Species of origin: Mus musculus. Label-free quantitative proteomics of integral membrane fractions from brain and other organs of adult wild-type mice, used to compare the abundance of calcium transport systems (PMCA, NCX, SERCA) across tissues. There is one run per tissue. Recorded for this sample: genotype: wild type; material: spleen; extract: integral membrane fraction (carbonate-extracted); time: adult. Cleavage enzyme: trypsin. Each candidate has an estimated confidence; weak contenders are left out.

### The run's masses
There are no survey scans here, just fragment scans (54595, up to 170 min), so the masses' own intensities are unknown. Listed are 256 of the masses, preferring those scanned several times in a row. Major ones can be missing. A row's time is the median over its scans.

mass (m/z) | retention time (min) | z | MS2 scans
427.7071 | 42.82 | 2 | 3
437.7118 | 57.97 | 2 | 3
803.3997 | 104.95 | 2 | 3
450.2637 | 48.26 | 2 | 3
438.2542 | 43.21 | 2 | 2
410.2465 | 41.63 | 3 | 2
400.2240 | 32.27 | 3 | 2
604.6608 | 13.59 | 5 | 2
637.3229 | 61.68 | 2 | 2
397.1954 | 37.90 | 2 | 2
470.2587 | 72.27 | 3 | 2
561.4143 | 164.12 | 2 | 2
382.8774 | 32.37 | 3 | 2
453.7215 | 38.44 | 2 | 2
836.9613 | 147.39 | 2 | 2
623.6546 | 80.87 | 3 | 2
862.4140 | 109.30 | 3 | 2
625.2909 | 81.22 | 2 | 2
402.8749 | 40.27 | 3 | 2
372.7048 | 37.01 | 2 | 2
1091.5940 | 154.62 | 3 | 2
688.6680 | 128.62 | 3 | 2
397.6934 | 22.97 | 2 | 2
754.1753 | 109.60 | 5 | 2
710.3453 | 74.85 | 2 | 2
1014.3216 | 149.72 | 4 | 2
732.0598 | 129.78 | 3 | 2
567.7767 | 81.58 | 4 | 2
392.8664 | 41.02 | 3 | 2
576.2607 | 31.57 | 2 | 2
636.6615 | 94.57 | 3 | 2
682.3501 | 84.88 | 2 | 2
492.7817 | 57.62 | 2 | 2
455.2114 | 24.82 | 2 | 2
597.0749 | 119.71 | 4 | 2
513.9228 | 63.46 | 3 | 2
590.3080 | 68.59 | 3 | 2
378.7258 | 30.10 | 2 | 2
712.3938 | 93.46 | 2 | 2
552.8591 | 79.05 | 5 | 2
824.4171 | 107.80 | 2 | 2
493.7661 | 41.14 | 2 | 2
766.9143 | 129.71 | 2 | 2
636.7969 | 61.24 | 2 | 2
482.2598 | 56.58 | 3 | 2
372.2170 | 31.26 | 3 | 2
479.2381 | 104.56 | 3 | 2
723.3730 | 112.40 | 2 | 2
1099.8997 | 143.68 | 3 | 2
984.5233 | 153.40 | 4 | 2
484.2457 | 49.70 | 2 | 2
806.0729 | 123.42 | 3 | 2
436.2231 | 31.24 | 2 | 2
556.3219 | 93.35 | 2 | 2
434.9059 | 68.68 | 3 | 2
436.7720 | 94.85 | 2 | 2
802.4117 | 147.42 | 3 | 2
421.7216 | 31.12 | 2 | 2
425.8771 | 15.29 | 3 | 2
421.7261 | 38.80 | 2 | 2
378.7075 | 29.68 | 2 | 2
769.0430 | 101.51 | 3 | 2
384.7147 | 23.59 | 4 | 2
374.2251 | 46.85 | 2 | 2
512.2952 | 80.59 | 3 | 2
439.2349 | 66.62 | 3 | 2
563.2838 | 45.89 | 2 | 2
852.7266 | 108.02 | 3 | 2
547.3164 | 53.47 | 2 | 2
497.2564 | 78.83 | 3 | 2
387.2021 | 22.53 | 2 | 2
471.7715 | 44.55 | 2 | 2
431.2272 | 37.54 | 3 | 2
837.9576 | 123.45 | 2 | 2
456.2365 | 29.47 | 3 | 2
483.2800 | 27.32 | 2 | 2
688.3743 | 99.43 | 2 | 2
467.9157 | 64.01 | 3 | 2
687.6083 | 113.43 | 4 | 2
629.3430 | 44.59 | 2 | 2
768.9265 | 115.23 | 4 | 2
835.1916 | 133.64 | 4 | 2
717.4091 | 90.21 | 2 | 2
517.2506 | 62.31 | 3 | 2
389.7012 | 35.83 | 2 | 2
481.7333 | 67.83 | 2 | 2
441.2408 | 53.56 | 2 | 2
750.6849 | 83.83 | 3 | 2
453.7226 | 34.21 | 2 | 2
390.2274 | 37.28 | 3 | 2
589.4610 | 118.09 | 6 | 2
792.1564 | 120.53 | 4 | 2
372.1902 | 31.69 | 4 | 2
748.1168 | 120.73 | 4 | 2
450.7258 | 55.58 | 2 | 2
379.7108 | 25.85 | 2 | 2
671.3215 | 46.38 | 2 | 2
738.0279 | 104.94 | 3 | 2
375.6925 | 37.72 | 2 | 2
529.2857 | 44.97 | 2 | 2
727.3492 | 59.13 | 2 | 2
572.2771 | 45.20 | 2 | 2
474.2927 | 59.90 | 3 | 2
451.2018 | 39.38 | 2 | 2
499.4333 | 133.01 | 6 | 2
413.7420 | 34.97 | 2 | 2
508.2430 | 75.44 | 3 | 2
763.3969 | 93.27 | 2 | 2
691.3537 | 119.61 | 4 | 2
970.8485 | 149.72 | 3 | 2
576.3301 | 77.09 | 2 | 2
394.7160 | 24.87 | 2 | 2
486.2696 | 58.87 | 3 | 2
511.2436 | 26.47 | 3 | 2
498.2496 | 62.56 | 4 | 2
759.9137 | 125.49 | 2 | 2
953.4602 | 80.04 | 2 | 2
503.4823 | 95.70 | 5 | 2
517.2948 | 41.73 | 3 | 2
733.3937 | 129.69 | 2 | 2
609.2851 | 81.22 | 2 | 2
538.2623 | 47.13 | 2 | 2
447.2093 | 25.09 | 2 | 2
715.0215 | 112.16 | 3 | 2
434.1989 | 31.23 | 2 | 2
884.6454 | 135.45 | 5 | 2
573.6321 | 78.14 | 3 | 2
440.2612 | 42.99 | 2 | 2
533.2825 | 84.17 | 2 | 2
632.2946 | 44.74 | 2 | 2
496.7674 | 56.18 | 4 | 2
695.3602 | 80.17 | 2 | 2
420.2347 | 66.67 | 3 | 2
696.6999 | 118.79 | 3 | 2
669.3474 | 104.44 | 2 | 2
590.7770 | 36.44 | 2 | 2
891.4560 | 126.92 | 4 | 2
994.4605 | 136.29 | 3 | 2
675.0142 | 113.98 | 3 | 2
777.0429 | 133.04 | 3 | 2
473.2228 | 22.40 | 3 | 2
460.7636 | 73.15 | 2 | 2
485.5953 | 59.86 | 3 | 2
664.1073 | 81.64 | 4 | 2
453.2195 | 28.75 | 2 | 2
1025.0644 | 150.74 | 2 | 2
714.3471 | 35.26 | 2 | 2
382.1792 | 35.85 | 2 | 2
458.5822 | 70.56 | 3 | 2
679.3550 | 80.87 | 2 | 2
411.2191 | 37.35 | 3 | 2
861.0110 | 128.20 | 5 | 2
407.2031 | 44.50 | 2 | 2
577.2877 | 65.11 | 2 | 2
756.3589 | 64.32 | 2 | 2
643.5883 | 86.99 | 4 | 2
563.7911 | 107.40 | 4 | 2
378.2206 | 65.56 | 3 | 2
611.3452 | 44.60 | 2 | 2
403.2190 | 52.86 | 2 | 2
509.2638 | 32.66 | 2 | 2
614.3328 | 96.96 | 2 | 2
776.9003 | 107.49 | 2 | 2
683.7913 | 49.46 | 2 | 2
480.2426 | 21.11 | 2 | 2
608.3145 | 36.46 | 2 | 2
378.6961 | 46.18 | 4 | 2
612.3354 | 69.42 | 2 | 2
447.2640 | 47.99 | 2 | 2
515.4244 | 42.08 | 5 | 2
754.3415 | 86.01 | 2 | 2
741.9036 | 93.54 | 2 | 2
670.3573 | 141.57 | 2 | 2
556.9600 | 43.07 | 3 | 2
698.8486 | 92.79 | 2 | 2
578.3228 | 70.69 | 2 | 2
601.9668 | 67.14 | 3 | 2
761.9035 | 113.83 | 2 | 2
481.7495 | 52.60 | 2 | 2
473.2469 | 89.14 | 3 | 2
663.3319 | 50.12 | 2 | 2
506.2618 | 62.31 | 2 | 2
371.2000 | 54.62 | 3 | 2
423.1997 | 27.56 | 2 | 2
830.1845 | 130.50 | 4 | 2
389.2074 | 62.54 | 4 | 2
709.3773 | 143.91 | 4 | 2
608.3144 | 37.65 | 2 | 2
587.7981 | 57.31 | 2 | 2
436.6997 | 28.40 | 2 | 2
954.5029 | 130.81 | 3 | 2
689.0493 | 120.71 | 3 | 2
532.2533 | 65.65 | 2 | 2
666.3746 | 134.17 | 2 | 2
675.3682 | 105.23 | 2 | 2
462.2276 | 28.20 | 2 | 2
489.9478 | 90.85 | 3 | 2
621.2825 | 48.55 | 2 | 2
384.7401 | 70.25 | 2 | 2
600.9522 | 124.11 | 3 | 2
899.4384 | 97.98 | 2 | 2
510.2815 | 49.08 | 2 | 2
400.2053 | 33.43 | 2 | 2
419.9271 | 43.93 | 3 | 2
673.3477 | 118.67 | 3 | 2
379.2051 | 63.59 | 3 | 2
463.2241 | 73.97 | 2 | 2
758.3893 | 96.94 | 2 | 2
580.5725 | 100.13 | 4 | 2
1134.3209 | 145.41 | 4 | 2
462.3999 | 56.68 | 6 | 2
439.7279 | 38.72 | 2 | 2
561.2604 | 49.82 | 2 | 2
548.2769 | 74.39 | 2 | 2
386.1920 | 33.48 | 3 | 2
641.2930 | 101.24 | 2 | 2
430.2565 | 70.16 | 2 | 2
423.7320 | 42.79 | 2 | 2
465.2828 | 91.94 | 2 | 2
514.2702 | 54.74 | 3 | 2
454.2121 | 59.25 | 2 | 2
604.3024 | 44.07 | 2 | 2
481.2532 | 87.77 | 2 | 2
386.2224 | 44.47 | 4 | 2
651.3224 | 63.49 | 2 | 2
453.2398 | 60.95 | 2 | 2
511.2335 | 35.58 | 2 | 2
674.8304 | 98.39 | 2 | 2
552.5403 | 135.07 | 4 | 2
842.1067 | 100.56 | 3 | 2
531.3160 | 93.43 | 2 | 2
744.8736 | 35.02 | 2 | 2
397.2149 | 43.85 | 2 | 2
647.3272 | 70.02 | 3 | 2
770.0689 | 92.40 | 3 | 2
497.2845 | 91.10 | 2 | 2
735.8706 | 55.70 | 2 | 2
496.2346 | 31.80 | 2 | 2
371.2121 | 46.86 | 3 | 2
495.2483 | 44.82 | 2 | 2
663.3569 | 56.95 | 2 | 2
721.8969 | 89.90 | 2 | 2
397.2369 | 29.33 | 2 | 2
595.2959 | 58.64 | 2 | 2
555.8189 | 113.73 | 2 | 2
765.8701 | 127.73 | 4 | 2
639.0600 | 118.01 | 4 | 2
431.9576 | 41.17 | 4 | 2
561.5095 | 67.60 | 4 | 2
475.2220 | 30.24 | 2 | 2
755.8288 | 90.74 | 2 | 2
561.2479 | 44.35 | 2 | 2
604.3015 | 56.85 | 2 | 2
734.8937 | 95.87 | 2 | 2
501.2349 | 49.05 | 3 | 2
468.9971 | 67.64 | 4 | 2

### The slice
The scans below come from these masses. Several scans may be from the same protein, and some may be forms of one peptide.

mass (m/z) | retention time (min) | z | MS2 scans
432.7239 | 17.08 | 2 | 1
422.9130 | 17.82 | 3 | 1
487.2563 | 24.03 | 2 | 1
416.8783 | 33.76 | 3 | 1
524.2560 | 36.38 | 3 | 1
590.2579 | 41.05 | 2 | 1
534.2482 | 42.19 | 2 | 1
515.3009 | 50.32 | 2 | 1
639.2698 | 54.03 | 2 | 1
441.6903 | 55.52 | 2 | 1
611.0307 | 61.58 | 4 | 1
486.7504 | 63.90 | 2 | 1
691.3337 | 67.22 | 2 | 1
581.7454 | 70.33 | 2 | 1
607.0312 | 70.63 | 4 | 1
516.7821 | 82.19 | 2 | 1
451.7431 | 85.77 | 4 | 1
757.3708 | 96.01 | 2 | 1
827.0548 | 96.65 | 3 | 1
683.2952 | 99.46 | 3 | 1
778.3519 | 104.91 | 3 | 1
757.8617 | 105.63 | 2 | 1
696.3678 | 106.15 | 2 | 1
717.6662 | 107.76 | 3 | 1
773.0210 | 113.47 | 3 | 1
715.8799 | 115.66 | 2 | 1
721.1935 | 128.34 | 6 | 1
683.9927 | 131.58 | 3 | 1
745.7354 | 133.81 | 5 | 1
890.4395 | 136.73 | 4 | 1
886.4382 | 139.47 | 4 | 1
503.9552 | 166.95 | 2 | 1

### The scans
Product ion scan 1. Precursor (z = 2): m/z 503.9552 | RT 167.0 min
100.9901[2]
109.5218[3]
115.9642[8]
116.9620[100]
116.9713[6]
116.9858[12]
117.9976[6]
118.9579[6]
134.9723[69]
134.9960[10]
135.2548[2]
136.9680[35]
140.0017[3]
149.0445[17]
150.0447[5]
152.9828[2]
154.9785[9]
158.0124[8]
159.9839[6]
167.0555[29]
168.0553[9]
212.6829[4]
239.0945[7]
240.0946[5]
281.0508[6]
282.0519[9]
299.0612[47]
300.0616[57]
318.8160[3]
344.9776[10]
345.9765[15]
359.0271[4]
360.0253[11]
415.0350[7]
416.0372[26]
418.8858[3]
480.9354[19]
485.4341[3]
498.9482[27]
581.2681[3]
Identified fragments: no assignments
Peptide: unassigned

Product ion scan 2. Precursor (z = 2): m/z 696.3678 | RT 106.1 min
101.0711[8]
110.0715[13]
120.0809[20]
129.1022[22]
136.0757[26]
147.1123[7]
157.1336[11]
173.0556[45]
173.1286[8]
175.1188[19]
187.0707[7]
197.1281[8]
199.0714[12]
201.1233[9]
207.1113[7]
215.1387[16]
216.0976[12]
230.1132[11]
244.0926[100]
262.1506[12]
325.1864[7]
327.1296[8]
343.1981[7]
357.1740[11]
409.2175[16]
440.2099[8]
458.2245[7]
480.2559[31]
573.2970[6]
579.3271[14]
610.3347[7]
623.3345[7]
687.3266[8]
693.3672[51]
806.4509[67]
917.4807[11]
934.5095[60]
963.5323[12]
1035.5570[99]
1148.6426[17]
Identified fragments:
mz,ion
175.1188,y1 +R
262.1506,y2 +S
409.2175,y3 +F
480.2559,y4 +A
579.3271,y5 +V
693.3672,y6 +N
806.4509,y7 +L
934.5095,y8 +Q
1035.5570,y9 +T
1148.6426,y10 +L
173.0556,b2 +DG
244.0926,b3 +A
357.1740,b4 +L
458.2245,b5 +T
917.4807,y8-17
440.2099,b5-18
216.0976,a3
197.1281,int. LT-18
215.1387,int. LT
230.1132,int. TQ
325.1864,int. LTQ-18
343.1981,int. LTQ
101.0711,Q immonium
120.0809,F immonium
Peptide: DGALTQLNVAFSR [0.99]
Protein: NADPH--cytochrome P450 reductase (Por, P37040)

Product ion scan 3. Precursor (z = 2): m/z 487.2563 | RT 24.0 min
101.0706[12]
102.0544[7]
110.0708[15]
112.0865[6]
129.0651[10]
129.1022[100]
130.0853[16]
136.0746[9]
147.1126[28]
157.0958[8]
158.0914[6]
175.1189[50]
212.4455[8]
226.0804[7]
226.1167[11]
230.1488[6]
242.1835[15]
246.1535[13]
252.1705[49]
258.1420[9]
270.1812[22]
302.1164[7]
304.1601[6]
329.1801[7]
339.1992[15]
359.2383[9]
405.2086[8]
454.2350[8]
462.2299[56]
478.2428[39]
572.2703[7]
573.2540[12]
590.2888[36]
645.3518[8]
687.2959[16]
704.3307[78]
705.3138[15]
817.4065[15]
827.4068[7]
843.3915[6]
Identified fragments:
mz,ion
175.1189,y1 +R
304.1601,y2 +E
405.2086,y3 +T
462.2299,y4 +G
590.2888,y5 +Q
704.3307,y6 +N
817.4065,y7 +L
157.0958,b1 +[+27.9949]-K
270.1812,b2 +L
158.0914,y1-17
252.1705,b2-18
129.1022,a1
242.1835,a2
101.0706,Q immonium
102.0544,E immonium
112.0865,R-17 immonium
Peptide: [+27.9949]-KLNQGTER [0.80]; alternatively K[+27.9949]LNQGTER [0.05]
Same sequence; the site is what is uncertain.
Protein: NADPH--cytochrome P450 reductase (Por, P37040)

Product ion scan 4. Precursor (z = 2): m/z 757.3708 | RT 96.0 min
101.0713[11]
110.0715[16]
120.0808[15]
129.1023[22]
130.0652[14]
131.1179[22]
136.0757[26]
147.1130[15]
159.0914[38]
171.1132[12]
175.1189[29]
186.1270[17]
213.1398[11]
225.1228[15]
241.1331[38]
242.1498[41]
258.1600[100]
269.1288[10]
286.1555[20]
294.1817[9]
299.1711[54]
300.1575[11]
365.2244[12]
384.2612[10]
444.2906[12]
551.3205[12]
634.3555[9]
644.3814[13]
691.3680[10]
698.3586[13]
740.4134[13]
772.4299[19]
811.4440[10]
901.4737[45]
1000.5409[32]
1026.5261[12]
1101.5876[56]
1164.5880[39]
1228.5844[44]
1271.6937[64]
Identified fragments:
mz,ion
147.1130,y1 +K
294.1817,y2 +F
365.2244,y3 +A
551.3205,y5 +SV
698.3586,y6 +M[+15.9949]
811.4440,y7 +I
1026.5261,y9 +SQ
1228.5844,y11 +SD
286.1555,b2 +WV
129.1023,y1-18
634.3555,y6-64
1164.5880,y11-64
258.1600,a2
101.0713,Q immonium
120.0808,F immonium
159.0914,W immonium
Peptide: WVSDSQIM[+15.9949]SVAFK [0.99]
Protein: Macrophage mannose receptor 1 (Mrc1, Q61830)
Probable second peptide in the scan: IQGLTVEQAEAVVR [z=2] - y1 175.1189, b2 242.1498, b3 299.1711, y4 444.2906, y7 772.4299, y8 901.4737, y9 1000.5409, y10 1101.5876, y12 1271.6937

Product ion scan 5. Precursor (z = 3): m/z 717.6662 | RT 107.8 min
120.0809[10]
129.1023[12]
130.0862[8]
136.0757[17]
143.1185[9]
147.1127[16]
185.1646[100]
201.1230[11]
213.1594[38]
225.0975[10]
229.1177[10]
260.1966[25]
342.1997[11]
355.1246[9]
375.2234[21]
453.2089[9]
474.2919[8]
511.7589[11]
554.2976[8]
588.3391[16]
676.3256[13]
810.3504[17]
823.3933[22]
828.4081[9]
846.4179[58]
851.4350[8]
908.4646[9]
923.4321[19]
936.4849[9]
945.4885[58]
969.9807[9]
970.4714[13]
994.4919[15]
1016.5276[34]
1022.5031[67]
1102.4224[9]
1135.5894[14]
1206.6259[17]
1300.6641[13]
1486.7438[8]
Identified fragments:
mz,ion
147.1127,y1 +K
676.3256,y6
823.3933,y7 +F
936.4849,y8 +L
1102.4224,b9
129.1023,y1-18
130.0862,y1-17
846.4179,y14-18(2+)
453.2089,int. DHTV
120.0809,F immonium
136.0757,Y immonium
Peptide: DPNDHTVC[+57.0215]YLLFANQSEK [0.90]
Protein: NADH-cytochrome b5 reductase 3 (Cyb5r3, Q9DCN2)
Probable second peptide in the scan: VIEVSHWGNIAVEENVDLK [z=3] - b2 213.1594, y2 260.1966, b3 342.1997, y3 375.2234, y4 474.2919, y5 588.3391, b7 851.4350, b8 908.4646, y8 945.4885, y9 1016.5276, b9 1022.5031, b10 1135.5894, b11 1206.6259, y13 1486.7438

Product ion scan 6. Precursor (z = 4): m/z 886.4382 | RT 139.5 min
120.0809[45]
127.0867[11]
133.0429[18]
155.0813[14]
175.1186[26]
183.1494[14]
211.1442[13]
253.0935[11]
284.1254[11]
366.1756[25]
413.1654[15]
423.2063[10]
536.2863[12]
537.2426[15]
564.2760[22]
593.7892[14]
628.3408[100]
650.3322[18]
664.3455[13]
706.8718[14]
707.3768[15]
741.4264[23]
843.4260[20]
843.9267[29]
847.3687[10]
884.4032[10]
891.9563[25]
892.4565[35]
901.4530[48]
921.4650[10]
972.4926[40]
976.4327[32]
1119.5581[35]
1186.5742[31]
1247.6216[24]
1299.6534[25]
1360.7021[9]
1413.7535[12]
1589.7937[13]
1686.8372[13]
Identified fragments:
mz,ion
175.1186,y1 +R
628.3408,y5
741.4264,y6 +L
901.4530,y7 +C[+57.0215]
972.4926,y8 +A
1119.5581,y9 +F
1247.6216,y10 +Q
1360.7021,y11 +I
843.4260,y14(2+) +PPM
891.9563,y15(2+) +P
253.0935,b2 +DH
366.1756,b3 +L
564.2760,b5 +PT
976.4327,b9
537.2426,b10(2+) +P
1186.5742,b11 +L
593.7892,b11(2+)
1299.6534,b12 +I
650.3322,b12(2+)
706.8718,b13(2+) +L
127.0867,int. PG-28
155.0813,int. PG
183.1494,int. LP-28
211.1442,int. LP
284.1254,int. PGE
413.1654,int. PGEE
423.2063,int. PPPM
536.2863,int. PPPMI
664.3455,int. PPPMIQ
120.0809,F immonium
133.0429,C(cam) immonium
707.3768,b13(2+)+i
843.9267,y14(2+)+i
892.4565,y15(2+)+i
Peptide: DHLPTPGEEPLILMC[+57.0215]GPPPMIQFAC[+57.0215]LPNLER [0.99]
Protein: NADH-cytochrome b5 reductase 3 (Cyb5r3, Q9DCN2)

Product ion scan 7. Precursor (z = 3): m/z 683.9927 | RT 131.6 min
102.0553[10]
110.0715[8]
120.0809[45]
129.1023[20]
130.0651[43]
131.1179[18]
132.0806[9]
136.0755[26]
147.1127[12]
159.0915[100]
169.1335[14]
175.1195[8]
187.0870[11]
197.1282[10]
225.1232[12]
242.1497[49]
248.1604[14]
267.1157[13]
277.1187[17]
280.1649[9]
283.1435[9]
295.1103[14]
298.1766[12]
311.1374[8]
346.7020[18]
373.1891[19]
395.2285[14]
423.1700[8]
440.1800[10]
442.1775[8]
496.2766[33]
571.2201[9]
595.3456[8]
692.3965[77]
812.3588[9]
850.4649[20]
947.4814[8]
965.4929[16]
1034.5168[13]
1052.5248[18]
Identified fragments:
mz,ion
147.1127,y1 +K
248.1604,y2 +T
395.2285,y3 +F
496.2766,y4 +T
595.3456,y5 +V
298.1766,y5(2+)
692.3965,y6 +P
346.7020,y6(2+)
850.4649,y8 +GT
965.4929,y9 +D
1052.5248,y10 +S
242.1497,b2 +IQ
373.1891,b3 +M
812.3588,b6 +YFE
129.1023,y1-18
947.4814,y9-18
1034.5168,y10-18
225.1232,b2-17
169.1335,int. PV-28
197.1282,int. PV
267.1157,int. MY-28
277.1187,int. FE
283.1435,int. YF-28
295.1103,int. MY
311.1374,int. YF
423.1700,int. QMY
440.1800,int. YFE
442.1775,int. MYF
571.2201,int. MYFE
102.0553,E immonium
120.0809,F immonium
136.0755,Y immonium
159.0915,W immonium
Peptide: IQMYFEWSDGTPVTFTK [0.99]
Protein: Macrophage mannose receptor 1 (Mrc1, Q61830)

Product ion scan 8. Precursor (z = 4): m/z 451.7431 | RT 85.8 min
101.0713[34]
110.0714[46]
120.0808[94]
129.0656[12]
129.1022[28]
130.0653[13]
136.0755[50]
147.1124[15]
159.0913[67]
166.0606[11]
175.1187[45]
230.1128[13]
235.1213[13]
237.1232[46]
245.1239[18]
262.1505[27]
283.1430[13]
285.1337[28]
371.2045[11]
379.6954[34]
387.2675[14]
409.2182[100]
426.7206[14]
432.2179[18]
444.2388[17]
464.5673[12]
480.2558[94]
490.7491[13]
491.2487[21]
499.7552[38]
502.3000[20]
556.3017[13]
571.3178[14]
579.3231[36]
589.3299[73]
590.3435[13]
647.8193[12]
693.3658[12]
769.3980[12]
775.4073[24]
Against scan 2, the neutral mass is about 412.22 Da heavier. Shared peaks include that scan's y1, y2, y3, y4, y5 and y6. Shifted by that mass: that scan's b4 to 769.3980 (b7 here).
Identified fragments:
mz,ion
175.1187,y1 +R
262.1505,y2 +S
409.2182,y3 +F
480.2558,y4 +A
579.3231,y5 +V
693.3658,y6 +N
285.1337,b2 +FH
769.3980,b7
499.7552,b9(2+) +TQ
556.3017,b10(2+) +L
371.2045,b10(3+)
245.1239,y2-17
426.7206,b8-18(2+)
490.7491,b9-18(2+)
129.0656,int. GA
230.1128,int. TQ
101.0713,Q immonium
110.0714,H immonium
120.0808,F immonium
Peptide: FHKDGALTQLNVAFSR [0.99]
Protein: NADPH--cytochrome P450 reductase (Por, P37040)

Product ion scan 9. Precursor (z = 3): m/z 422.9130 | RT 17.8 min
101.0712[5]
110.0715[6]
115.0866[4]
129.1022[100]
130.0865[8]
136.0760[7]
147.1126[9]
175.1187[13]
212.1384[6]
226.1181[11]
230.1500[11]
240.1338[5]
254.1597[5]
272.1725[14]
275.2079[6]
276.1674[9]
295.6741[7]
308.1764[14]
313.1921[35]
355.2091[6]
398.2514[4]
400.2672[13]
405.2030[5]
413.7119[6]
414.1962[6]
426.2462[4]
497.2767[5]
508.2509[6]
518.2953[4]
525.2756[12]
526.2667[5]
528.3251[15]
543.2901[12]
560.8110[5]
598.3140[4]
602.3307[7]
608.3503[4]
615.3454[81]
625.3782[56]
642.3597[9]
Identified fragments:
mz,ion
175.1187,y1 +R
272.1725,y2 +P
400.2672,y3 +K
528.3251,y4 +Q
625.3782,y5 +P
313.1921,y5(2+)
543.2901,b5
642.3597,b6 +V
254.1597,y2-18
608.3503,y5-17
497.2767,y9-17(2+)
560.8110,y10-18(2+)
240.1338,b2-17
525.2756,b5-18
526.2667,b5-17
101.0712,Q immonium
Peptide: KQQGTVPQKPR [0.99]
Protein: Polymerase delta-interacting protein 3 (Poldip3, Q8BG81)

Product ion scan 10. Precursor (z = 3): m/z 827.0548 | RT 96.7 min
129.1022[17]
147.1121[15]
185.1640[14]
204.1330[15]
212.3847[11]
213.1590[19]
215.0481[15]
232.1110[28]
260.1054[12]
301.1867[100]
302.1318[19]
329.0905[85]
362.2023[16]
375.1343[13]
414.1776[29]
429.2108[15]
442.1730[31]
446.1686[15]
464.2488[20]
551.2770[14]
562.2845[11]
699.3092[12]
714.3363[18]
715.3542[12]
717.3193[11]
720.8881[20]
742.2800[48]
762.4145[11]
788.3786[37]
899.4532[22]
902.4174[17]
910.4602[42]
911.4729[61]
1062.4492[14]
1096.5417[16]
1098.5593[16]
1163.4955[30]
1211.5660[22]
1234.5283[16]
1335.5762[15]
Identified fragments:
mz,ion
147.1121,y1 +K
362.2023,y3 +SQ
562.2845,y5 +AE
788.3786,y7 +PE
902.4174,y8 +N
1062.4492,y9 +C[+57.0215]
1163.4955,y10 +T
1234.5283,y11 +A
1335.5762,y12 +T
260.1054,b2 +C[+57.0215]V
375.1343,b3 +D
446.1686,b4 +A
717.3193,b7 +LSA
129.1022,y1-18
699.3092,b7-18
232.1110,a2
Peptide: C[+57.0215]VDALSAISVQTATC[+57.0215]NPEAESQK [0.99]
Protein: Macrophage mannose receptor 1 (Mrc1, Q61830)

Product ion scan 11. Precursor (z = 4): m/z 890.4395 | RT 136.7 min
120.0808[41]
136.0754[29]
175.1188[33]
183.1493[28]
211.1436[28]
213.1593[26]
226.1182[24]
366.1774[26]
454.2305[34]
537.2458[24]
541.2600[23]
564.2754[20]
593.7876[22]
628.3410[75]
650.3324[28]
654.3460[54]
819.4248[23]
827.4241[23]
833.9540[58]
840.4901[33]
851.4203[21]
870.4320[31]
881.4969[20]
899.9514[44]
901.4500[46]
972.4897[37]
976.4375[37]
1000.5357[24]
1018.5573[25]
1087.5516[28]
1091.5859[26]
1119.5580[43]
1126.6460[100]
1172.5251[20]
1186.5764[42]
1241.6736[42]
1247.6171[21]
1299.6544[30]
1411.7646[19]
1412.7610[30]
Against scan 6, the neutral mass is about 16.01 Da heavier. Recurring here: that scan's b12, b12(2+), y1, y5, y7, y8, y9 and y10. Moved by the same mass, divided by the ion's charge: scan 6's y14(2+) to 851.4203, y15(2+) to 899.9514.
Identified fragments:
mz,ion
175.1188,y1 +R
628.3410,y5
901.4500,y7 +C[+57.0215]L
972.4897,y8 +A
1119.5580,y9 +F
1247.6171,y10 +Q
851.4203,y14(2+)
899.9514,y15(2+) +P
366.1774,b3 +DHL
564.2754,b5 +PT
976.4375,b9
537.2458,b10(2+) +P
1186.5764,b11 +L
593.7876,b11(2+)
1299.6544,b12 +I
650.3324,b12(2+)
819.4248,y14-64(2+)
183.1493,int. LP-28
211.1436,int. LP
454.2305,int. PNLE
120.0808,F immonium
Peptide: DHLPTPGEEPLILMC[+57.0215]GPPPM[+15.9949]IQFAC[+57.0215]LPNLER [0.98]
Protein: NADH-cytochrome b5 reductase 3 (Cyb5r3, Q9DCN2)

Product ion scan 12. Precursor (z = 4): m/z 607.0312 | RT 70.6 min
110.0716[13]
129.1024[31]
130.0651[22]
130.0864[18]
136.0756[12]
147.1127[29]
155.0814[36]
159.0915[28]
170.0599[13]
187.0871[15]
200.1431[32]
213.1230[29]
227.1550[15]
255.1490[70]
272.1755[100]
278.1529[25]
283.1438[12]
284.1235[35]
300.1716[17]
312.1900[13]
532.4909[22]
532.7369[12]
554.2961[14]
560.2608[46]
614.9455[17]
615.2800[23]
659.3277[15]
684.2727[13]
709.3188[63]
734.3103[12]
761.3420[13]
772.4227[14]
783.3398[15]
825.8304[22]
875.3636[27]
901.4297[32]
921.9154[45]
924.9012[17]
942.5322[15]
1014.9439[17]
Identified fragments:
mz,ion
147.1127,y1 +K
278.1529,y2 +M
761.3420,y12(2+)
921.9154,y15(2+) +PSH
614.9455,y15(3+)
1014.9439,y17(2+) +GE
709.3188,y18(3+) +P
300.1716,b2 +WL
129.1024,y1-18
130.0864,y1-17
272.1755,a2
284.1235,int. PGE
110.0716,H immonium
159.0915,W immonium
615.2800,y15(3+)+i
Peptide: WLPGEPSHENNRQEDC[+57.0215]VVMK [0.90]
Protein: Macrophage mannose receptor 1 (Mrc1, Q61830)

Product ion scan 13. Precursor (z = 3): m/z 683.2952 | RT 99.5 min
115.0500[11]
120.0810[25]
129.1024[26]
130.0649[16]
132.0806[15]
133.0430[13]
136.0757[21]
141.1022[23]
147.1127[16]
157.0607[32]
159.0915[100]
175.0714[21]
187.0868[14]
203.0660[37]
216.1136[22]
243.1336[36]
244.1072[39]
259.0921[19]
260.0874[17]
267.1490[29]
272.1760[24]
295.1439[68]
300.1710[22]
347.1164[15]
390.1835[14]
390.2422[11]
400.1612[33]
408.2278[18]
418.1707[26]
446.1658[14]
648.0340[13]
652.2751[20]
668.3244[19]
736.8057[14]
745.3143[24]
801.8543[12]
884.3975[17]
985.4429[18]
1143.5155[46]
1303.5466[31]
Identified fragments:
mz,ion
147.1127,y1 +K
668.3244,y5
884.3975,y7 +TD
985.4429,y8 +T
1143.5155,y10 +GT
1303.5466,y11 +C[+57.0215]
652.2751,y11(2+)
745.3143,y12(2+) +W
801.8543,y13(2+) +L
203.0660,b2 +SD
260.0874,b3 +G
446.1658,b4 +W
129.1024,y1-18
736.8057,y12-17(2+)
175.0714,a2
418.1707,a4
216.1136,int. GW-28
244.1072,int. GW
272.1760,int. WL-28
300.1710,int. WL
347.1164,int. WC[+57.0215]
133.0430,C(cam) immonium
136.0757,Y immonium
159.0915,W immonium
Peptide: SDGWLWC[+57.0215]GTTTDYDKDK [0.99]
Protein: Macrophage mannose receptor 1 (Mrc1, Q61830)

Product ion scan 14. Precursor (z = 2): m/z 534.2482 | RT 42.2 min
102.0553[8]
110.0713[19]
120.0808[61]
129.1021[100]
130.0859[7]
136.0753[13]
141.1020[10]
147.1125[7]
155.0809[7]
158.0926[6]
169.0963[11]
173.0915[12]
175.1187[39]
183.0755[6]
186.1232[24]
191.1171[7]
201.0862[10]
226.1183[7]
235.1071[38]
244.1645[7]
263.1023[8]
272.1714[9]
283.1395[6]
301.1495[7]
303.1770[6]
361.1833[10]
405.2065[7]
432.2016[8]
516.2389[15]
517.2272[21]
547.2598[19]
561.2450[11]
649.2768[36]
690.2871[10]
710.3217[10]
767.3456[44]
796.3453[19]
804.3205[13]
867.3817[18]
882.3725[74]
Identified fragments:
mz,ion
175.1187,y1 +R
361.1833,y3 +AD
547.2598,y4 +W
710.3217,y5 +Y
767.3456,y6 +G
882.3725,y7 +D
186.1232,b2 +GK
301.1495,b3 +D
158.0926,y1-17
169.0963,b2-17
283.1395,b3-18
690.2871,b6-17
136.0753,Y immonium
Peptide: GKDGYWADR [0.99]
Protein: Macrophage mannose receptor 1 (Mrc1, Q61830)
Probable second peptide in the scan: EAAFDETER [z=2] - b2 201.0862, y3 405.2065, y5 649.2768, y6 796.3453, y7 867.3817

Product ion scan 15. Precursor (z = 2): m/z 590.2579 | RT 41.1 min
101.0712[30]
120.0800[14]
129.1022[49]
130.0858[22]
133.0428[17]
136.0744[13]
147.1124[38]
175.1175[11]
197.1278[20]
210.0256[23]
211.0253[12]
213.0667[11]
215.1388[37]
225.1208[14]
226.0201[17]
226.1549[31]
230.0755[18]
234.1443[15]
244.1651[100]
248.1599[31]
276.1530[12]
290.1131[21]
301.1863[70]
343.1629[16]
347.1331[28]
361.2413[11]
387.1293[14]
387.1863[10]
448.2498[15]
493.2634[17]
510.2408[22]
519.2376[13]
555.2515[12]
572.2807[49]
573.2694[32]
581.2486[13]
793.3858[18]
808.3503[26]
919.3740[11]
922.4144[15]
Identified fragments:
mz,ion
147.1124,y1 +K
234.1443,y2 +S
493.2634,y5 +GTT
793.3858,y7 +NW
922.4144,y8 +E
510.2408,y9(2+) +P
387.1293,b3 +C[+57.0215]PE
129.1022,y1-18
130.0858,y1-17
133.0428,a1
581.2486,precursor-18(2+)
Peptide: C[+57.0215]PENWGTTSK [0.99]
Protein: Macrophage mannose receptor 1 (Mrc1, Q61830)

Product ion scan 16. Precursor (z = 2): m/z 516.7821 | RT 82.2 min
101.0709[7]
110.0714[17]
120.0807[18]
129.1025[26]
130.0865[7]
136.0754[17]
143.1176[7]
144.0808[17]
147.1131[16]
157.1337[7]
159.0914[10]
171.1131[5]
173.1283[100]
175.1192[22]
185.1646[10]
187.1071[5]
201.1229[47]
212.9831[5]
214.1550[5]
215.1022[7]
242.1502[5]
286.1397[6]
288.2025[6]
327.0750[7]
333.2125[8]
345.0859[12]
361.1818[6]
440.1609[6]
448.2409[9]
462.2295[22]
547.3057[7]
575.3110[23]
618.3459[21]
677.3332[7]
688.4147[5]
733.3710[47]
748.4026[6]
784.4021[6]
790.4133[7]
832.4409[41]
Identified fragments:
mz,ion
147.1131,y1 +K
333.2125,y3 +SV
448.2409,y4 +D
547.3057,y5 +V
618.3459,y6 +A
733.3710,y7 +D
832.4409,y8 +V
201.1229,b2 +SL
129.1025,y1-18
130.0865,y1-17
173.1283,a2
143.1176,int. AV-28
171.1131,int. AV
187.1071,int. SV
215.1022,int. VD
286.1397,int. VDA
Peptide: SLVDAVDSVK [0.99]
Protein: TNF receptor-associated factor 5 (Traf5, P70191)

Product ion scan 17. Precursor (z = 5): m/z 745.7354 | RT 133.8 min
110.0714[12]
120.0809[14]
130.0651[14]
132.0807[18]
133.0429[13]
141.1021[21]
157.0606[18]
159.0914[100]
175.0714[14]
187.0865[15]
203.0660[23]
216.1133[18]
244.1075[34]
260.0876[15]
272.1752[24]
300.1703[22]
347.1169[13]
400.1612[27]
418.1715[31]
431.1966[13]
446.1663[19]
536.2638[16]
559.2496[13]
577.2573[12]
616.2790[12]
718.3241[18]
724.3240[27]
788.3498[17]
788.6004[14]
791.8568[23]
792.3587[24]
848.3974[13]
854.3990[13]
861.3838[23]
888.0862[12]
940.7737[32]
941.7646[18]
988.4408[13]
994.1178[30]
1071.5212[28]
Compared with scan 13, the neutral mass is about 1676.78 Da heavier. Shared peaks include that scan's b2, b3 and b4.
Identified fragments:
mz,ion
577.2573,y5
724.3240,y6 +F
861.3838,y7 +H
431.1966,y7(2+)
1071.5212,y9 +PL
536.2638,y9(2+)
616.2790,y10(2+) +C[+57.0215]
718.3241,y12(2+) +GF
791.8568,y13(2+) +F
848.3974,y14(2+) +L
854.3990,y21(3+)
888.0862,y22(3+) +T
940.7737,y24(3+) +GT
994.1178,y25(3+) +C[+57.0215]
203.0660,b2 +SD
260.0876,b3 +G
446.1663,b4 +W
559.2496,b5 +L
175.0714,a2
418.1715,a4
216.1133,int. GW-28
244.1075,int. GW
272.1752,int. WL-28
300.1703,int. WL
347.1169,int. WC[+57.0215]
110.0714,H immonium
120.0809,F immonium
133.0429,C(cam) immonium
159.0914,W immonium
792.3587,y13(2+)+i
Peptide: SDGWLWC[+57.0215]GTTTDYDKDKLFGFC[+57.0215]PLHFEGSER [0.99]
Protein: Macrophage mannose receptor 1 (Mrc1, Q61830)

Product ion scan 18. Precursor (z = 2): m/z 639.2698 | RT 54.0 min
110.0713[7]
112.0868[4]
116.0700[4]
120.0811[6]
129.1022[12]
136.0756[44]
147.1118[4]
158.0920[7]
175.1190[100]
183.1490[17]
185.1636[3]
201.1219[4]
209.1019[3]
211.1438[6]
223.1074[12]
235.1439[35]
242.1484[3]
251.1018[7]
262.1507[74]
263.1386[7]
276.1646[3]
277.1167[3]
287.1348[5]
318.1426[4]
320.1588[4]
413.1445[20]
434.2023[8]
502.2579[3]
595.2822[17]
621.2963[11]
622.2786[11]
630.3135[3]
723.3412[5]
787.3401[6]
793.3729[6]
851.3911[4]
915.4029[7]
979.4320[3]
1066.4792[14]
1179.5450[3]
Identified fragments:
mz,ion
175.1190,y1 +R
262.1507,y2 +S
413.1445,y3 +C[+47.9847]
263.1386,b2 +VY
320.1588,b3 +G
158.0920,y1-17
235.1439,a2
112.0868,R-17 immonium
136.0756,Y immonium
Peptide: VYGTTDDLC[+47.9847]SR [0.90]
Protein: Macrophage mannose receptor 1 (Mrc1, Q61830)

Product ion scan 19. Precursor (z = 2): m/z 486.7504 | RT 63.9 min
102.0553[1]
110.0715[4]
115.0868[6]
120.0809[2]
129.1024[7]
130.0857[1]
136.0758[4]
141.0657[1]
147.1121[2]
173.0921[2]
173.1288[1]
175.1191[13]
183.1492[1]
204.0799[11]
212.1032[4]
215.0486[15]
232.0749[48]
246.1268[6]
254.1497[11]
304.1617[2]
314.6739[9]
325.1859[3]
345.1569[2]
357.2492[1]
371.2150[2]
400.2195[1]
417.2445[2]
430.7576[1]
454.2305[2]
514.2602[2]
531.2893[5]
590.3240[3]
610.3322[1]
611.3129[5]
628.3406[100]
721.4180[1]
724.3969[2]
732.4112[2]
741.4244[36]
Relative to scan 6, the neutral mass is about 2570.24 Da lighter. The peaks in common include scan 6's y1, y5 and y6.
Identified fragments:
mz,ion
175.1191,y1 +R
304.1617,y2 +E
417.2445,y3 +L
531.2893,y4 +N
628.3406,y5 +P
314.6739,y5(2+)
741.4244,y6 +L
371.2150,y6(2+)
232.0749,b2 +AC[+57.0215]
345.1569,b3 +L
400.2195,y3-17
514.2602,y4-17
610.3322,y5-18
611.3129,y5-17
724.3969,y6-17
204.0799,a2
212.1032,int. PN
325.1859,int. LPN
454.2305,int. PNLE
102.0553,E immonium
Peptide: AC[+57.0215]LPNLER [0.99]
Protein: NADH-cytochrome b5 reductase 3 (Cyb5r3, Q9DCN2)

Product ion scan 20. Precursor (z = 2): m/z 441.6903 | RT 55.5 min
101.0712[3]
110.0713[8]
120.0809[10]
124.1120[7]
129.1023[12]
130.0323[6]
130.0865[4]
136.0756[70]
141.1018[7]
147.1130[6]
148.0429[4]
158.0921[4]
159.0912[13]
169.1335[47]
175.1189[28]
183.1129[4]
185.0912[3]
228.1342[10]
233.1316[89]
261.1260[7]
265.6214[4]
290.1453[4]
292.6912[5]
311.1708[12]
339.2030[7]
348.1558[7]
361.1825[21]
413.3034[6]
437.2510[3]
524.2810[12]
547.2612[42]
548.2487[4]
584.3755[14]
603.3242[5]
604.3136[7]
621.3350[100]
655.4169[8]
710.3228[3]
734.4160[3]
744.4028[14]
Relative to scan 14, the neutral mass is about 185.12 Da lighter. Recurring here: that scan's y1, y3, y4 and y5.
Identified fragments:
mz,ion
175.1189,y1 +R
290.1453,y2 +D
361.1825,y3 +A
547.2612,y4 +W
710.3228,y5 +Y
158.0921,y1-17
265.6214,y4-17(2+)
136.0756,Y immonium
159.0912,W immonium
Peptide: DGYWADR [0.99]
Protein: Macrophage mannose receptor 1 (Mrc1, Q61830)

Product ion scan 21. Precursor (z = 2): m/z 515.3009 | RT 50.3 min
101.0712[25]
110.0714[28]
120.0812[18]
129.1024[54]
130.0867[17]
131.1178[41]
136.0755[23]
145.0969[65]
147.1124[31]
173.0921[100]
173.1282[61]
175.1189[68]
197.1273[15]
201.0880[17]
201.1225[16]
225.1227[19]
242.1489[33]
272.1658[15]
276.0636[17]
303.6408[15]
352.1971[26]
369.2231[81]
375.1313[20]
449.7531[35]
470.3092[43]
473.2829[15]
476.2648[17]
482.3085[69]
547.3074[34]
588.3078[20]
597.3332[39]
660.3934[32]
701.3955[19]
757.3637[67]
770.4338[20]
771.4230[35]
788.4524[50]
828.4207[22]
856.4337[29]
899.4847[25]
Identified fragments:
mz,ion
147.1124,y1 +K
476.2648,y4 +ETV
547.3074,y5 +A
660.3934,y6 +L
788.4524,y7 +Q
242.1489,b2 +IQ
129.1024,y1-18
130.0867,y1-17
770.4338,y7-18
771.4230,y7-17
899.4847,y8-17
449.7531,y8-18(2+)
225.1227,b2-17
352.1971,b3-18
101.0712,Q immonium
Peptide: IQQLAETVK [0.99]
Protein: TNF receptor-associated factor 5 (Traf5, P70191)
Probable second peptide in the scan: TAVC[+57.0215]DIPPR [z=2] - b2 173.0921, y1 175.1189, y3 369.2231, y4 482.3085, y5 597.3332, y6 757.3637, y7 856.4337

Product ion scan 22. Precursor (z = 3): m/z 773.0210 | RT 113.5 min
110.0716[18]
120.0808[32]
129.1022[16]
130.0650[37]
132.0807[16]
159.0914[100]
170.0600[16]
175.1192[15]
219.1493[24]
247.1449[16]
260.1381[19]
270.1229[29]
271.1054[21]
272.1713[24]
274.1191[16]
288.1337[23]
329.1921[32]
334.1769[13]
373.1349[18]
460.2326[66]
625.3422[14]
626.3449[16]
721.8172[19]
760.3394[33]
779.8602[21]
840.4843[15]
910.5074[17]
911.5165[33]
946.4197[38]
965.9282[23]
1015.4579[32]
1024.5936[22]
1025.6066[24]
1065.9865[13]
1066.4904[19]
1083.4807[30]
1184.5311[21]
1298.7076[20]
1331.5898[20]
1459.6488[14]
Identified fragments:
mz,ion
175.1192,y1 +R
329.1921,y3 +PG
460.2326,y4 +M
760.3394,y7 +NAD
946.4197,y8 +W
1083.4807,y9 +H
1184.5311,y10 +T
1331.5898,y11 +F
1459.6488,y12 +Q
779.8602,y13(2+) +V
965.9282,y16(2+) +DEQ
1015.4579,y17(2+) +V
1065.9865,y18(2+) +T
288.1337,b2 +WT
721.8172,y12-17(2+)
270.1229,b2-18
260.1381,a2
373.1349,int. DEQ
110.0716,H immonium
120.0808,F immonium
159.0914,W immonium
1066.4904,y18(2+)+i
Peptide: WTVDEQVQFTHWNADMPGR [0.99]
Protein: Macrophage mannose receptor 1 (Mrc1, Q61830)

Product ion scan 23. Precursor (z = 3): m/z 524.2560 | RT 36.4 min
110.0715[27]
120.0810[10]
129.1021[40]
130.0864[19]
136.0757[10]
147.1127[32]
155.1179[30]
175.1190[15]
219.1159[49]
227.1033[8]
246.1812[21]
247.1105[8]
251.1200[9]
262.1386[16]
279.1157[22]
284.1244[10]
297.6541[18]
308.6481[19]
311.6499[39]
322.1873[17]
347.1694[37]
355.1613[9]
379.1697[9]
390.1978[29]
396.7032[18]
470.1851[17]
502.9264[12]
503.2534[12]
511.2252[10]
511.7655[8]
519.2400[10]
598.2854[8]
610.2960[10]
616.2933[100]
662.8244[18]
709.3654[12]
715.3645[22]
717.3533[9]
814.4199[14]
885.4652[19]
Identified fragments:
mz,ion
147.1127,y1 +K
262.1386,y2 +D
390.1978,y4 +GA
519.2400,y5 +E
616.2933,y6 +P
308.6481,y6(2+)
715.3645,y7 +V
814.4199,y8 +V
885.4652,y9 +A
511.7655,y10(2+) +H
662.8244,y13(2+) +SQS
247.1105,b2 +M[+15.9949]V
379.1697,b7(2+)
129.1021,y1-18
130.0864,y1-17
251.1200,y5-18(2+)
598.2854,y6-18
503.2534,y10-17(2+)
219.1159,a2
227.1033,int. PE
284.1244,int. PEG
355.1613,int. PEGA
470.1851,int. PEGAD
110.0715,H immonium
Peptide: M[+15.9949]VSQSHAVVPEGADK [0.99]
Protein: Macrophage mannose receptor 1 (Mrc1, Q61830)

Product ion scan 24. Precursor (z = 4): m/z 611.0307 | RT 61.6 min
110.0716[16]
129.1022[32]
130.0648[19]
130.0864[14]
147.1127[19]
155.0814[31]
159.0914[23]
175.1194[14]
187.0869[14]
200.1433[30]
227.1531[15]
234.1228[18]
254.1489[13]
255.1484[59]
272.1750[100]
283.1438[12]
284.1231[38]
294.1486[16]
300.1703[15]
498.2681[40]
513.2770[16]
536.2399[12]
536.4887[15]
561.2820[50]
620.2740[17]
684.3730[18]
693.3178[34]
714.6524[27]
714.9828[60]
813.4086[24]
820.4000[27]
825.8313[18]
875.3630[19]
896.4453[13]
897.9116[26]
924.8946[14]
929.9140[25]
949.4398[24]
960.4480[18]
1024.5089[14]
Relative to scan 12, this peptide measures about 16.00 Da heavier. Recurring here: scan 12's b2 and y1. Shifted by that mass, divided by the ion's charge: scan 12's y2 to 294.1486, y15(2+) to 929.9140, y15(3+) to 620.2740, y18(3+) to 714.6524.
Identified fragments:
mz,ion
147.1127,y1 +K
294.1486,y2 +M[+15.9949]
929.9140,y15(2+)
620.2740,y15(3+)
714.6524,y18(3+) +PGE
536.2399,y18(4+)
300.1703,b2 +WL
129.1022,y1-18
130.0864,y1-17
960.4480,y8-64
897.9116,y15-64(2+)
272.1750,a2
284.1231,int. PGE
110.0716,H immonium
159.0914,W immonium
536.4887,y18(4+)+i
714.9828,y18(3+)+i
Peptide: WLPGEPSHENNRQEDC[+57.0215]VVM[+15.9949]K [0.60]
Protein: Macrophage mannose receptor 1 (Mrc1, Q61830), if the peptide is right

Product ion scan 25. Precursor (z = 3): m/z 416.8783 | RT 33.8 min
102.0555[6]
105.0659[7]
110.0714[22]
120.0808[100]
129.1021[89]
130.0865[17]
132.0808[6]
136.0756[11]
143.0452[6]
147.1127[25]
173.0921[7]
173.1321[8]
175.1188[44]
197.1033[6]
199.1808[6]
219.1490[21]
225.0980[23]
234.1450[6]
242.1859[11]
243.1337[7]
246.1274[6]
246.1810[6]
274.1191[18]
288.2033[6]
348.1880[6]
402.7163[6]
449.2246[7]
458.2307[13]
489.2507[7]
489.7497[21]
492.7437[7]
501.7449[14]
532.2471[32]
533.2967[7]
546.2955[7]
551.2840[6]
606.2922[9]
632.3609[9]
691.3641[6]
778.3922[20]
Identified fragments:
mz,ion
147.1127,y1 +K
234.1450,y2 +S
348.1880,y3 +N
691.3641,y6 +TLE
778.3922,y7 +S
458.2307,y8(2+) +H
501.7449,y9(2+) +S
551.2840,y10(2+) +V
129.1021,y1-18
130.0865,y1-17
449.2246,y8-18(2+)
492.7437,y9-18(2+)
219.1490,a2
197.1033,int. SH-28
225.0980,int. SH
243.1337,int. LE
102.0555,E immonium
110.0714,H immonium
120.0808,F immonium
Peptide: FVSHSTLENSK [0.99]
Protein: TNF receptor-associated factor 5 (Traf5, P70191)

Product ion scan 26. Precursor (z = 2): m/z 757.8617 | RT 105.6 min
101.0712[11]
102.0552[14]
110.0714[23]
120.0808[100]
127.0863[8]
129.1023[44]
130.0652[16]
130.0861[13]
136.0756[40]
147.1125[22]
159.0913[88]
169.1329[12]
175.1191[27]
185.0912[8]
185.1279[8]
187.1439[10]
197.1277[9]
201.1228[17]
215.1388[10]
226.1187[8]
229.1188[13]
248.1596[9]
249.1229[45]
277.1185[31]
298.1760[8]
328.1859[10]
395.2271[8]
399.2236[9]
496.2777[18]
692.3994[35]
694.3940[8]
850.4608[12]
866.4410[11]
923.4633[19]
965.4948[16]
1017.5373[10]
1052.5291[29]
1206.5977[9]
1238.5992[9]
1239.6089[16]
Relative to scan 7, the neutral mass is about 535.25 Da lighter. Shared peaks include that scan's y1, y2, y3, y4, y6, y8, y9 and y10. Moved by the same mass: that scan's b6 to 277.1185 (b2 here).
Identified fragments:
mz,ion
147.1125,y1 +K
248.1596,y2 +T
395.2271,y3 +F
496.2777,y4 +T
692.3994,y6 +PV
850.4608,y8 +GT
965.4948,y9 +D
1052.5291,y10 +S
1238.5992,y11 +W
277.1185,b2 +FE
129.1023,y1-18
130.0861,y1-17
249.1229,a2
169.1329,int. PV-28
197.1277,int. PV
201.1228,int. VT
298.1760,int. TPV
399.2236,int. TPVT
102.0552,E immonium
120.0808,F immonium
159.0913,W immonium
Peptide: FEWSDGTPVTFTK [0.99]
Protein: Macrophage mannose receptor 1 (Mrc1, Q61830)

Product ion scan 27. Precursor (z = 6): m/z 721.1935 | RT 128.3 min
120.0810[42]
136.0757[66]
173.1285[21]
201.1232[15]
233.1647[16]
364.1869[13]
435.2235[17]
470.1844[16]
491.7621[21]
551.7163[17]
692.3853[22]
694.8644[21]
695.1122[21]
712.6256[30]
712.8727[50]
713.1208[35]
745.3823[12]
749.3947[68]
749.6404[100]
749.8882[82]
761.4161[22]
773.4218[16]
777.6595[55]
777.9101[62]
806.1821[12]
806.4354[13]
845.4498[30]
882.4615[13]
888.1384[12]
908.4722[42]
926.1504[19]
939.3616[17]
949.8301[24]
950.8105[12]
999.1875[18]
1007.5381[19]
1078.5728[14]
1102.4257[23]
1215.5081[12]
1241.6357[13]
Identified fragments:
mz,ion
435.2235,y7(2+)
491.7621,y8(2+) +L
692.3853,y17(3+)
773.4218,y19(3+) +KD
845.4498,y21(3+) +SE
888.1384,y22(3+) +Q
926.1504,y23(3+) +N
949.8301,y24(3+) +A
939.3616,b8
470.1844,b8(2+)
1102.4257,b9 +Y
551.7163,b9(2+)
1215.5081,b10 +L
120.0810,F immonium
136.0757,Y immonium
Peptide: DPNDHTVC[+57.0215]YLLFANQSEKDILLRPELEELRNEHSAR [0.90]
Protein: NADH-cytochrome b5 reductase 3 (Cyb5r3, Q9DCN2)
Probable second peptide in the scan: SIYAVFGSEIDLK [z=2] - b2 201.1232, b3 364.1869, y8 908.4722, y9 1007.5381, y10 1078.5728, y11 1241.6357

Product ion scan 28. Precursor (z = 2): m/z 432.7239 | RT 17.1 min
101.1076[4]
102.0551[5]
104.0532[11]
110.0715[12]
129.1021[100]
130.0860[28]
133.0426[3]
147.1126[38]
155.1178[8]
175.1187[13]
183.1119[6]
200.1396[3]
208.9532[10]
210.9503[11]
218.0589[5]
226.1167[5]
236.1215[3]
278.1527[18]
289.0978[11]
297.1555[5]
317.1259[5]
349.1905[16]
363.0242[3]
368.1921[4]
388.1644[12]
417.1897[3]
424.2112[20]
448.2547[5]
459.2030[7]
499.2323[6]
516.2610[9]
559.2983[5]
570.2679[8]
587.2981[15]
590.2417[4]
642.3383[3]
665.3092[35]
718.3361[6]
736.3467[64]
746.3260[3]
Identified fragments:
mz,ion
147.1126,y1 +K
278.1527,y2 +M
349.1905,y3 +A
448.2547,y4 +V
665.3092,y6 +GC[+57.0215]
736.3467,y7 +A
200.1396,b2 +KA
417.1897,b4 +GC[+57.0215]
516.2610,b5 +V
587.2981,b6 +A
718.3361,b7 +M
129.1021,y1-18
130.0860,y1-17
183.1119,b2-17
499.2323,b5-17
570.2679,b6-17
101.1076,a1
559.2983,a6
424.2112,precursor-17(2+)
218.0589,int. GC[+57.0215]
289.0978,int. AGC[+57.0215]
317.1259,int. GC[+57.0215]V
388.1644,int. AGC[+57.0215]V
104.0532,M immonium
133.0426,C(cam) immonium
Peptide: KAGC[+57.0215]VAMK [0.99]
Protein: Macrophage mannose receptor 1 (Mrc1, Q61830)

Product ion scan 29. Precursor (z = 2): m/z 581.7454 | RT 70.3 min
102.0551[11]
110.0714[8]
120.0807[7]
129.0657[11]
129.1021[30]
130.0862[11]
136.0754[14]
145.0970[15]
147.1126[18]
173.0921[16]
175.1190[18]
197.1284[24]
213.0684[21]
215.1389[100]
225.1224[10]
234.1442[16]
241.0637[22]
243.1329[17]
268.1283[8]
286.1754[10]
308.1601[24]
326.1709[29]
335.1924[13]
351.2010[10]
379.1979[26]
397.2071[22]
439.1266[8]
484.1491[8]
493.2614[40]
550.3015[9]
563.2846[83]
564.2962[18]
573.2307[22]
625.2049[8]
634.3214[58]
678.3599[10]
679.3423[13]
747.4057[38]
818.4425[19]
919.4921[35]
Against scan 15, the neutral mass is about 17.02 Da lighter. Shared peaks include that scan's y1, y2 and y5.
Identified fragments:
mz,ion
147.1126,y1 +K
234.1442,y2 +S
335.1924,y3 +T
493.2614,y5 +GT
679.3423,y6 +W
241.0637,b2 +C[+39.9949]P
484.1491,b4 +EN
129.1021,y1-18
130.0862,y1-17
213.0684,a2
573.2307,precursor-17(2+)
102.0551,E immonium
Peptide: C[+39.9949]PENWGTTSK [0.75]
Protein: Macrophage mannose receptor 1 (Mrc1, Q61830), if the peptide is right

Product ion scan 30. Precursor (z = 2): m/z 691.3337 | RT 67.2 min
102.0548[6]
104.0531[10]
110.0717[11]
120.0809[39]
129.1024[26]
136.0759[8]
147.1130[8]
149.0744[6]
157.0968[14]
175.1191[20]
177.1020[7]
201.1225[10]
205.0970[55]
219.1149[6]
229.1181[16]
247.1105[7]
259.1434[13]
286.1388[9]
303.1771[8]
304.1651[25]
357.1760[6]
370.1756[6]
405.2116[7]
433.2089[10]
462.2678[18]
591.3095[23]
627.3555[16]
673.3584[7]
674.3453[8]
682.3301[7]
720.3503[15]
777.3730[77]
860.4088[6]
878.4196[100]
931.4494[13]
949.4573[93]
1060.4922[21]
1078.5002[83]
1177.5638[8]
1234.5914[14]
Identified fragments:
mz,ion
175.1191,y1 +R
462.2678,y4 +SSI
591.3095,y5 +E
720.3503,y6 +E
777.3730,y7 +G
878.4196,y8 +T
949.4573,y9 +A
1078.5002,y10 +E
1177.5638,y11 +V
1234.5914,y12 +G
205.0970,b2 +FG
304.1651,b3 +V
433.2089,b4 +E
860.4088,y8-18
931.4494,y9-18
1060.4922,y10-18
177.1020,a2
405.2116,a4
682.3301,precursor-18(2+)
129.1024,int. GV-28
157.0968,int. GV
201.1225,int. SI
229.1181,int. VE
286.1388,int. GVE
357.1760,int. GVEA
102.0548,E immonium
120.0809,F immonium
Peptide: FGVEATGEESSIR [0.99]
Protein: NADPH--cytochrome P450 reductase (Por, P37040)

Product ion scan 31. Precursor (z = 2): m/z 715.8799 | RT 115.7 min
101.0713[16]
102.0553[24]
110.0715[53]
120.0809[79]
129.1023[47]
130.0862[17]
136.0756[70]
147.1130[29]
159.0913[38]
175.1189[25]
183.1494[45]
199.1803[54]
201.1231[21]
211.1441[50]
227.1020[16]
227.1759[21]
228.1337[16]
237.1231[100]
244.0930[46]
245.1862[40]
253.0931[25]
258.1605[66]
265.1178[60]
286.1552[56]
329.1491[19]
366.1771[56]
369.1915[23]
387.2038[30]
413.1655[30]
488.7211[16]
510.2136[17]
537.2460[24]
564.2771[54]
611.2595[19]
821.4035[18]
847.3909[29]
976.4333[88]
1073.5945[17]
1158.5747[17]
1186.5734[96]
Relative to scan 6, this peptide measures about 2111.98 Da lighter. Shared peaks include that scan's b2, b3, b5, b9, b10(2+) and b11.
Identified fragments:
mz,ion
245.1862,y2 +IL
253.0931,b2 +DH
366.1771,b3 +L
564.2771,b5 +PT
847.3909,b8 +PGE
976.4333,b9 +E
488.7211,b9(2+)
537.2460,b10(2+) +P
1186.5734,b11 +L
227.1759,y2-18
1158.5747,a11
413.1655,int. PGEE
102.0553,E immonium
110.0715,H immonium
Peptide: DHLPTPGEEPLIL [0.99]
Protein: NADH-cytochrome b5 reductase 3 (Cyb5r3, Q9DCN2)

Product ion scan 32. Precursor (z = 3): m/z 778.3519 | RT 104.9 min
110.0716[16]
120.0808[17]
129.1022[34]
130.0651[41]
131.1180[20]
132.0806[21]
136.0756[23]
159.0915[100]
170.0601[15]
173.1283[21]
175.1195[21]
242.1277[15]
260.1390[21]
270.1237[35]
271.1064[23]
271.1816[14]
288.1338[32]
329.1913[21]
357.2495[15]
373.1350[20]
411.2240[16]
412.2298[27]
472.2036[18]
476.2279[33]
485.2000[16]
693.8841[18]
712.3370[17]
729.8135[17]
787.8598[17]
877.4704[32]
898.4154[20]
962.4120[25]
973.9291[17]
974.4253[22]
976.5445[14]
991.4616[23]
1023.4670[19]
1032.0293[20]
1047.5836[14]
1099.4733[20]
Relative to scan 22, this peptide measures about 15.99 Da heavier. The peaks in common include that scan's b2, y1 and y3. Shifted by that mass, divided by the ion's charge: scan 22's y4 to 476.2279, y8 to 962.4120, y9 to 1099.4733, y13(2+) to 787.8598, y16(2+) to 973.9291.
Identified fragments:
mz,ion
175.1195,y1 +R
329.1913,y3 +PG
476.2279,y4 +M[+15.9949]
962.4120,y8
1099.4733,y9 +H
787.8598,y13(2+)
973.9291,y16(2+) +DEQ
1023.4670,y17(2+) +V
288.1338,b2 +WT
412.2298,y4-64
712.3370,y7-64
898.4154,y8-64
729.8135,y12-17(2+)
991.4616,y17-64(2+)
270.1237,b2-18
260.1390,a2
373.1350,int. DEQ
472.2036,int. VDEQ
110.0716,H immonium
120.0808,F immonium
159.0915,W immonium
974.4253,y16(2+)+i
Peptide: WTVDEQVQFTHWNADM[+15.9949]PGR [0.90]
Protein: Macrophage mannose receptor 1 (Mrc1, Q61830)

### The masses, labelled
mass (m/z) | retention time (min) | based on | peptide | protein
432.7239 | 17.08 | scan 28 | KAGC[+57.0215]VAMK | Mrc1
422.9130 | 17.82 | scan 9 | KQQGTVPQKPR | Poldip3
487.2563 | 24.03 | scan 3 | [+27.9949]-KLNQGTER (site uncertain) | Por
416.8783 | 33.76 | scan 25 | FVSHSTLENSK | Traf5
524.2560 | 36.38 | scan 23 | M[+15.9949]VSQSHAVVPEGADK | Mrc1
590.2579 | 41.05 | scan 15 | C[+57.0215]PENWGTTSK | Mrc1
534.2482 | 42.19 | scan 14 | GKDGYWADR | Mrc1
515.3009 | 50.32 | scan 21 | IQQLAETVK | Traf5
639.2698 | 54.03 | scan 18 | VYGTTDDLC[+47.9847]SR | Mrc1
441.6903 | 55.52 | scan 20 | DGYWADR | Mrc1
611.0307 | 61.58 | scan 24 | WLPGEPSHENNRQEDC[+57.0215]VVM[+15.9949]K (uncertain) | Mrc1, if the peptide is right
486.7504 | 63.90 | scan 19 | AC[+57.0215]LPNLER | Cyb5r3
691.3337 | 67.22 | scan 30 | FGVEATGEESSIR | Por
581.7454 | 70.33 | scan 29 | C[+39.9949]PENWGTTSK (uncertain) | Mrc1, if the peptide is right
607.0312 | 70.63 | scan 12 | WLPGEPSHENNRQEDC[+57.0215]VVMK | Mrc1
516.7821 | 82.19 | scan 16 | SLVDAVDSVK | Traf5
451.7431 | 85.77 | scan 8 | FHKDGALTQLNVAFSR | Por
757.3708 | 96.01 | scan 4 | WVSDSQIM[+15.9949]SVAFK | Mrc1
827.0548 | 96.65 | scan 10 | C[+57.0215]VDALSAISVQTATC[+57.0215]NPEAESQK | Mrc1
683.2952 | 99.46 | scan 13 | SDGWLWC[+57.0215]GTTTDYDKDK | Mrc1
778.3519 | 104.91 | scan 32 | WTVDEQVQFTHWNADM[+15.9949]PGR | Mrc1
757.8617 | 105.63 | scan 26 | FEWSDGTPVTFTK | Mrc1
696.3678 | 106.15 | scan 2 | DGALTQLNVAFSR | Por
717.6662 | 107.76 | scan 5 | DPNDHTVC[+57.0215]YLLFANQSEK | Cyb5r3
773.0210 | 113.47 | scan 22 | WTVDEQVQFTHWNADMPGR | Mrc1
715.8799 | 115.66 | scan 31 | DHLPTPGEEPLIL | Cyb5r3
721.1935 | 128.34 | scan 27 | DPNDHTVC[+57.0215]YLLFANQSEKDILLRPELEELRNEHSAR | Cyb5r3
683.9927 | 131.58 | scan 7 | IQMYFEWSDGTPVTFTK | Mrc1
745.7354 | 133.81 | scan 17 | SDGWLWC[+57.0215]GTTTDYDKDKLFGFC[+57.0215]PLHFEGSER | Mrc1
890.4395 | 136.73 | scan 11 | DHLPTPGEEPLILMC[+57.0215]GPPPM[+15.9949]IQFAC[+57.0215]LPNLER | Cyb5r3
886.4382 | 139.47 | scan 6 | DHLPTPGEEPLILMC[+57.0215]GPPPMIQFAC[+57.0215]LPNLER | Cyb5r3
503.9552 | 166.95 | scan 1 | no label | -

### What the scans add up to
- Scans 2, 3, 8 and 30: 4 peptides of NADPH--cytochrome P450 reductase (Por, P37040). These scans cover residues 231-243, 291-298 and 582-597 of its 678 residues.
- Scans 4, 7, 10, 12, 13, 14, 15, 17, 18, 20, 22, 23, 26, 28 and 32: 14 peptides of Macrophage mannose receptor 1 (Mrc1, Q61830). These scans cover residues 35-57, 60-72, 141-151, 188-218, 431-476, 488-502, 578-604 and 646-655 of its 1456 residues. Scans 24 and 29 may belong here too.
- Scans 5, 6, 11, 19, 27 and 31: 5 peptides of NADH-cytochrome b5 reductase 3 (Cyb5r3, Q9DCN2). These scans cover residues 197-232 and 260-290 of its 301 residues.
- Scans 16, 21 and 25: 3 peptides of TNF receptor-associated factor 5 (Traf5, P70191). These scans cover residues 278-286, 344-353 and 525-535 of its 558 residues.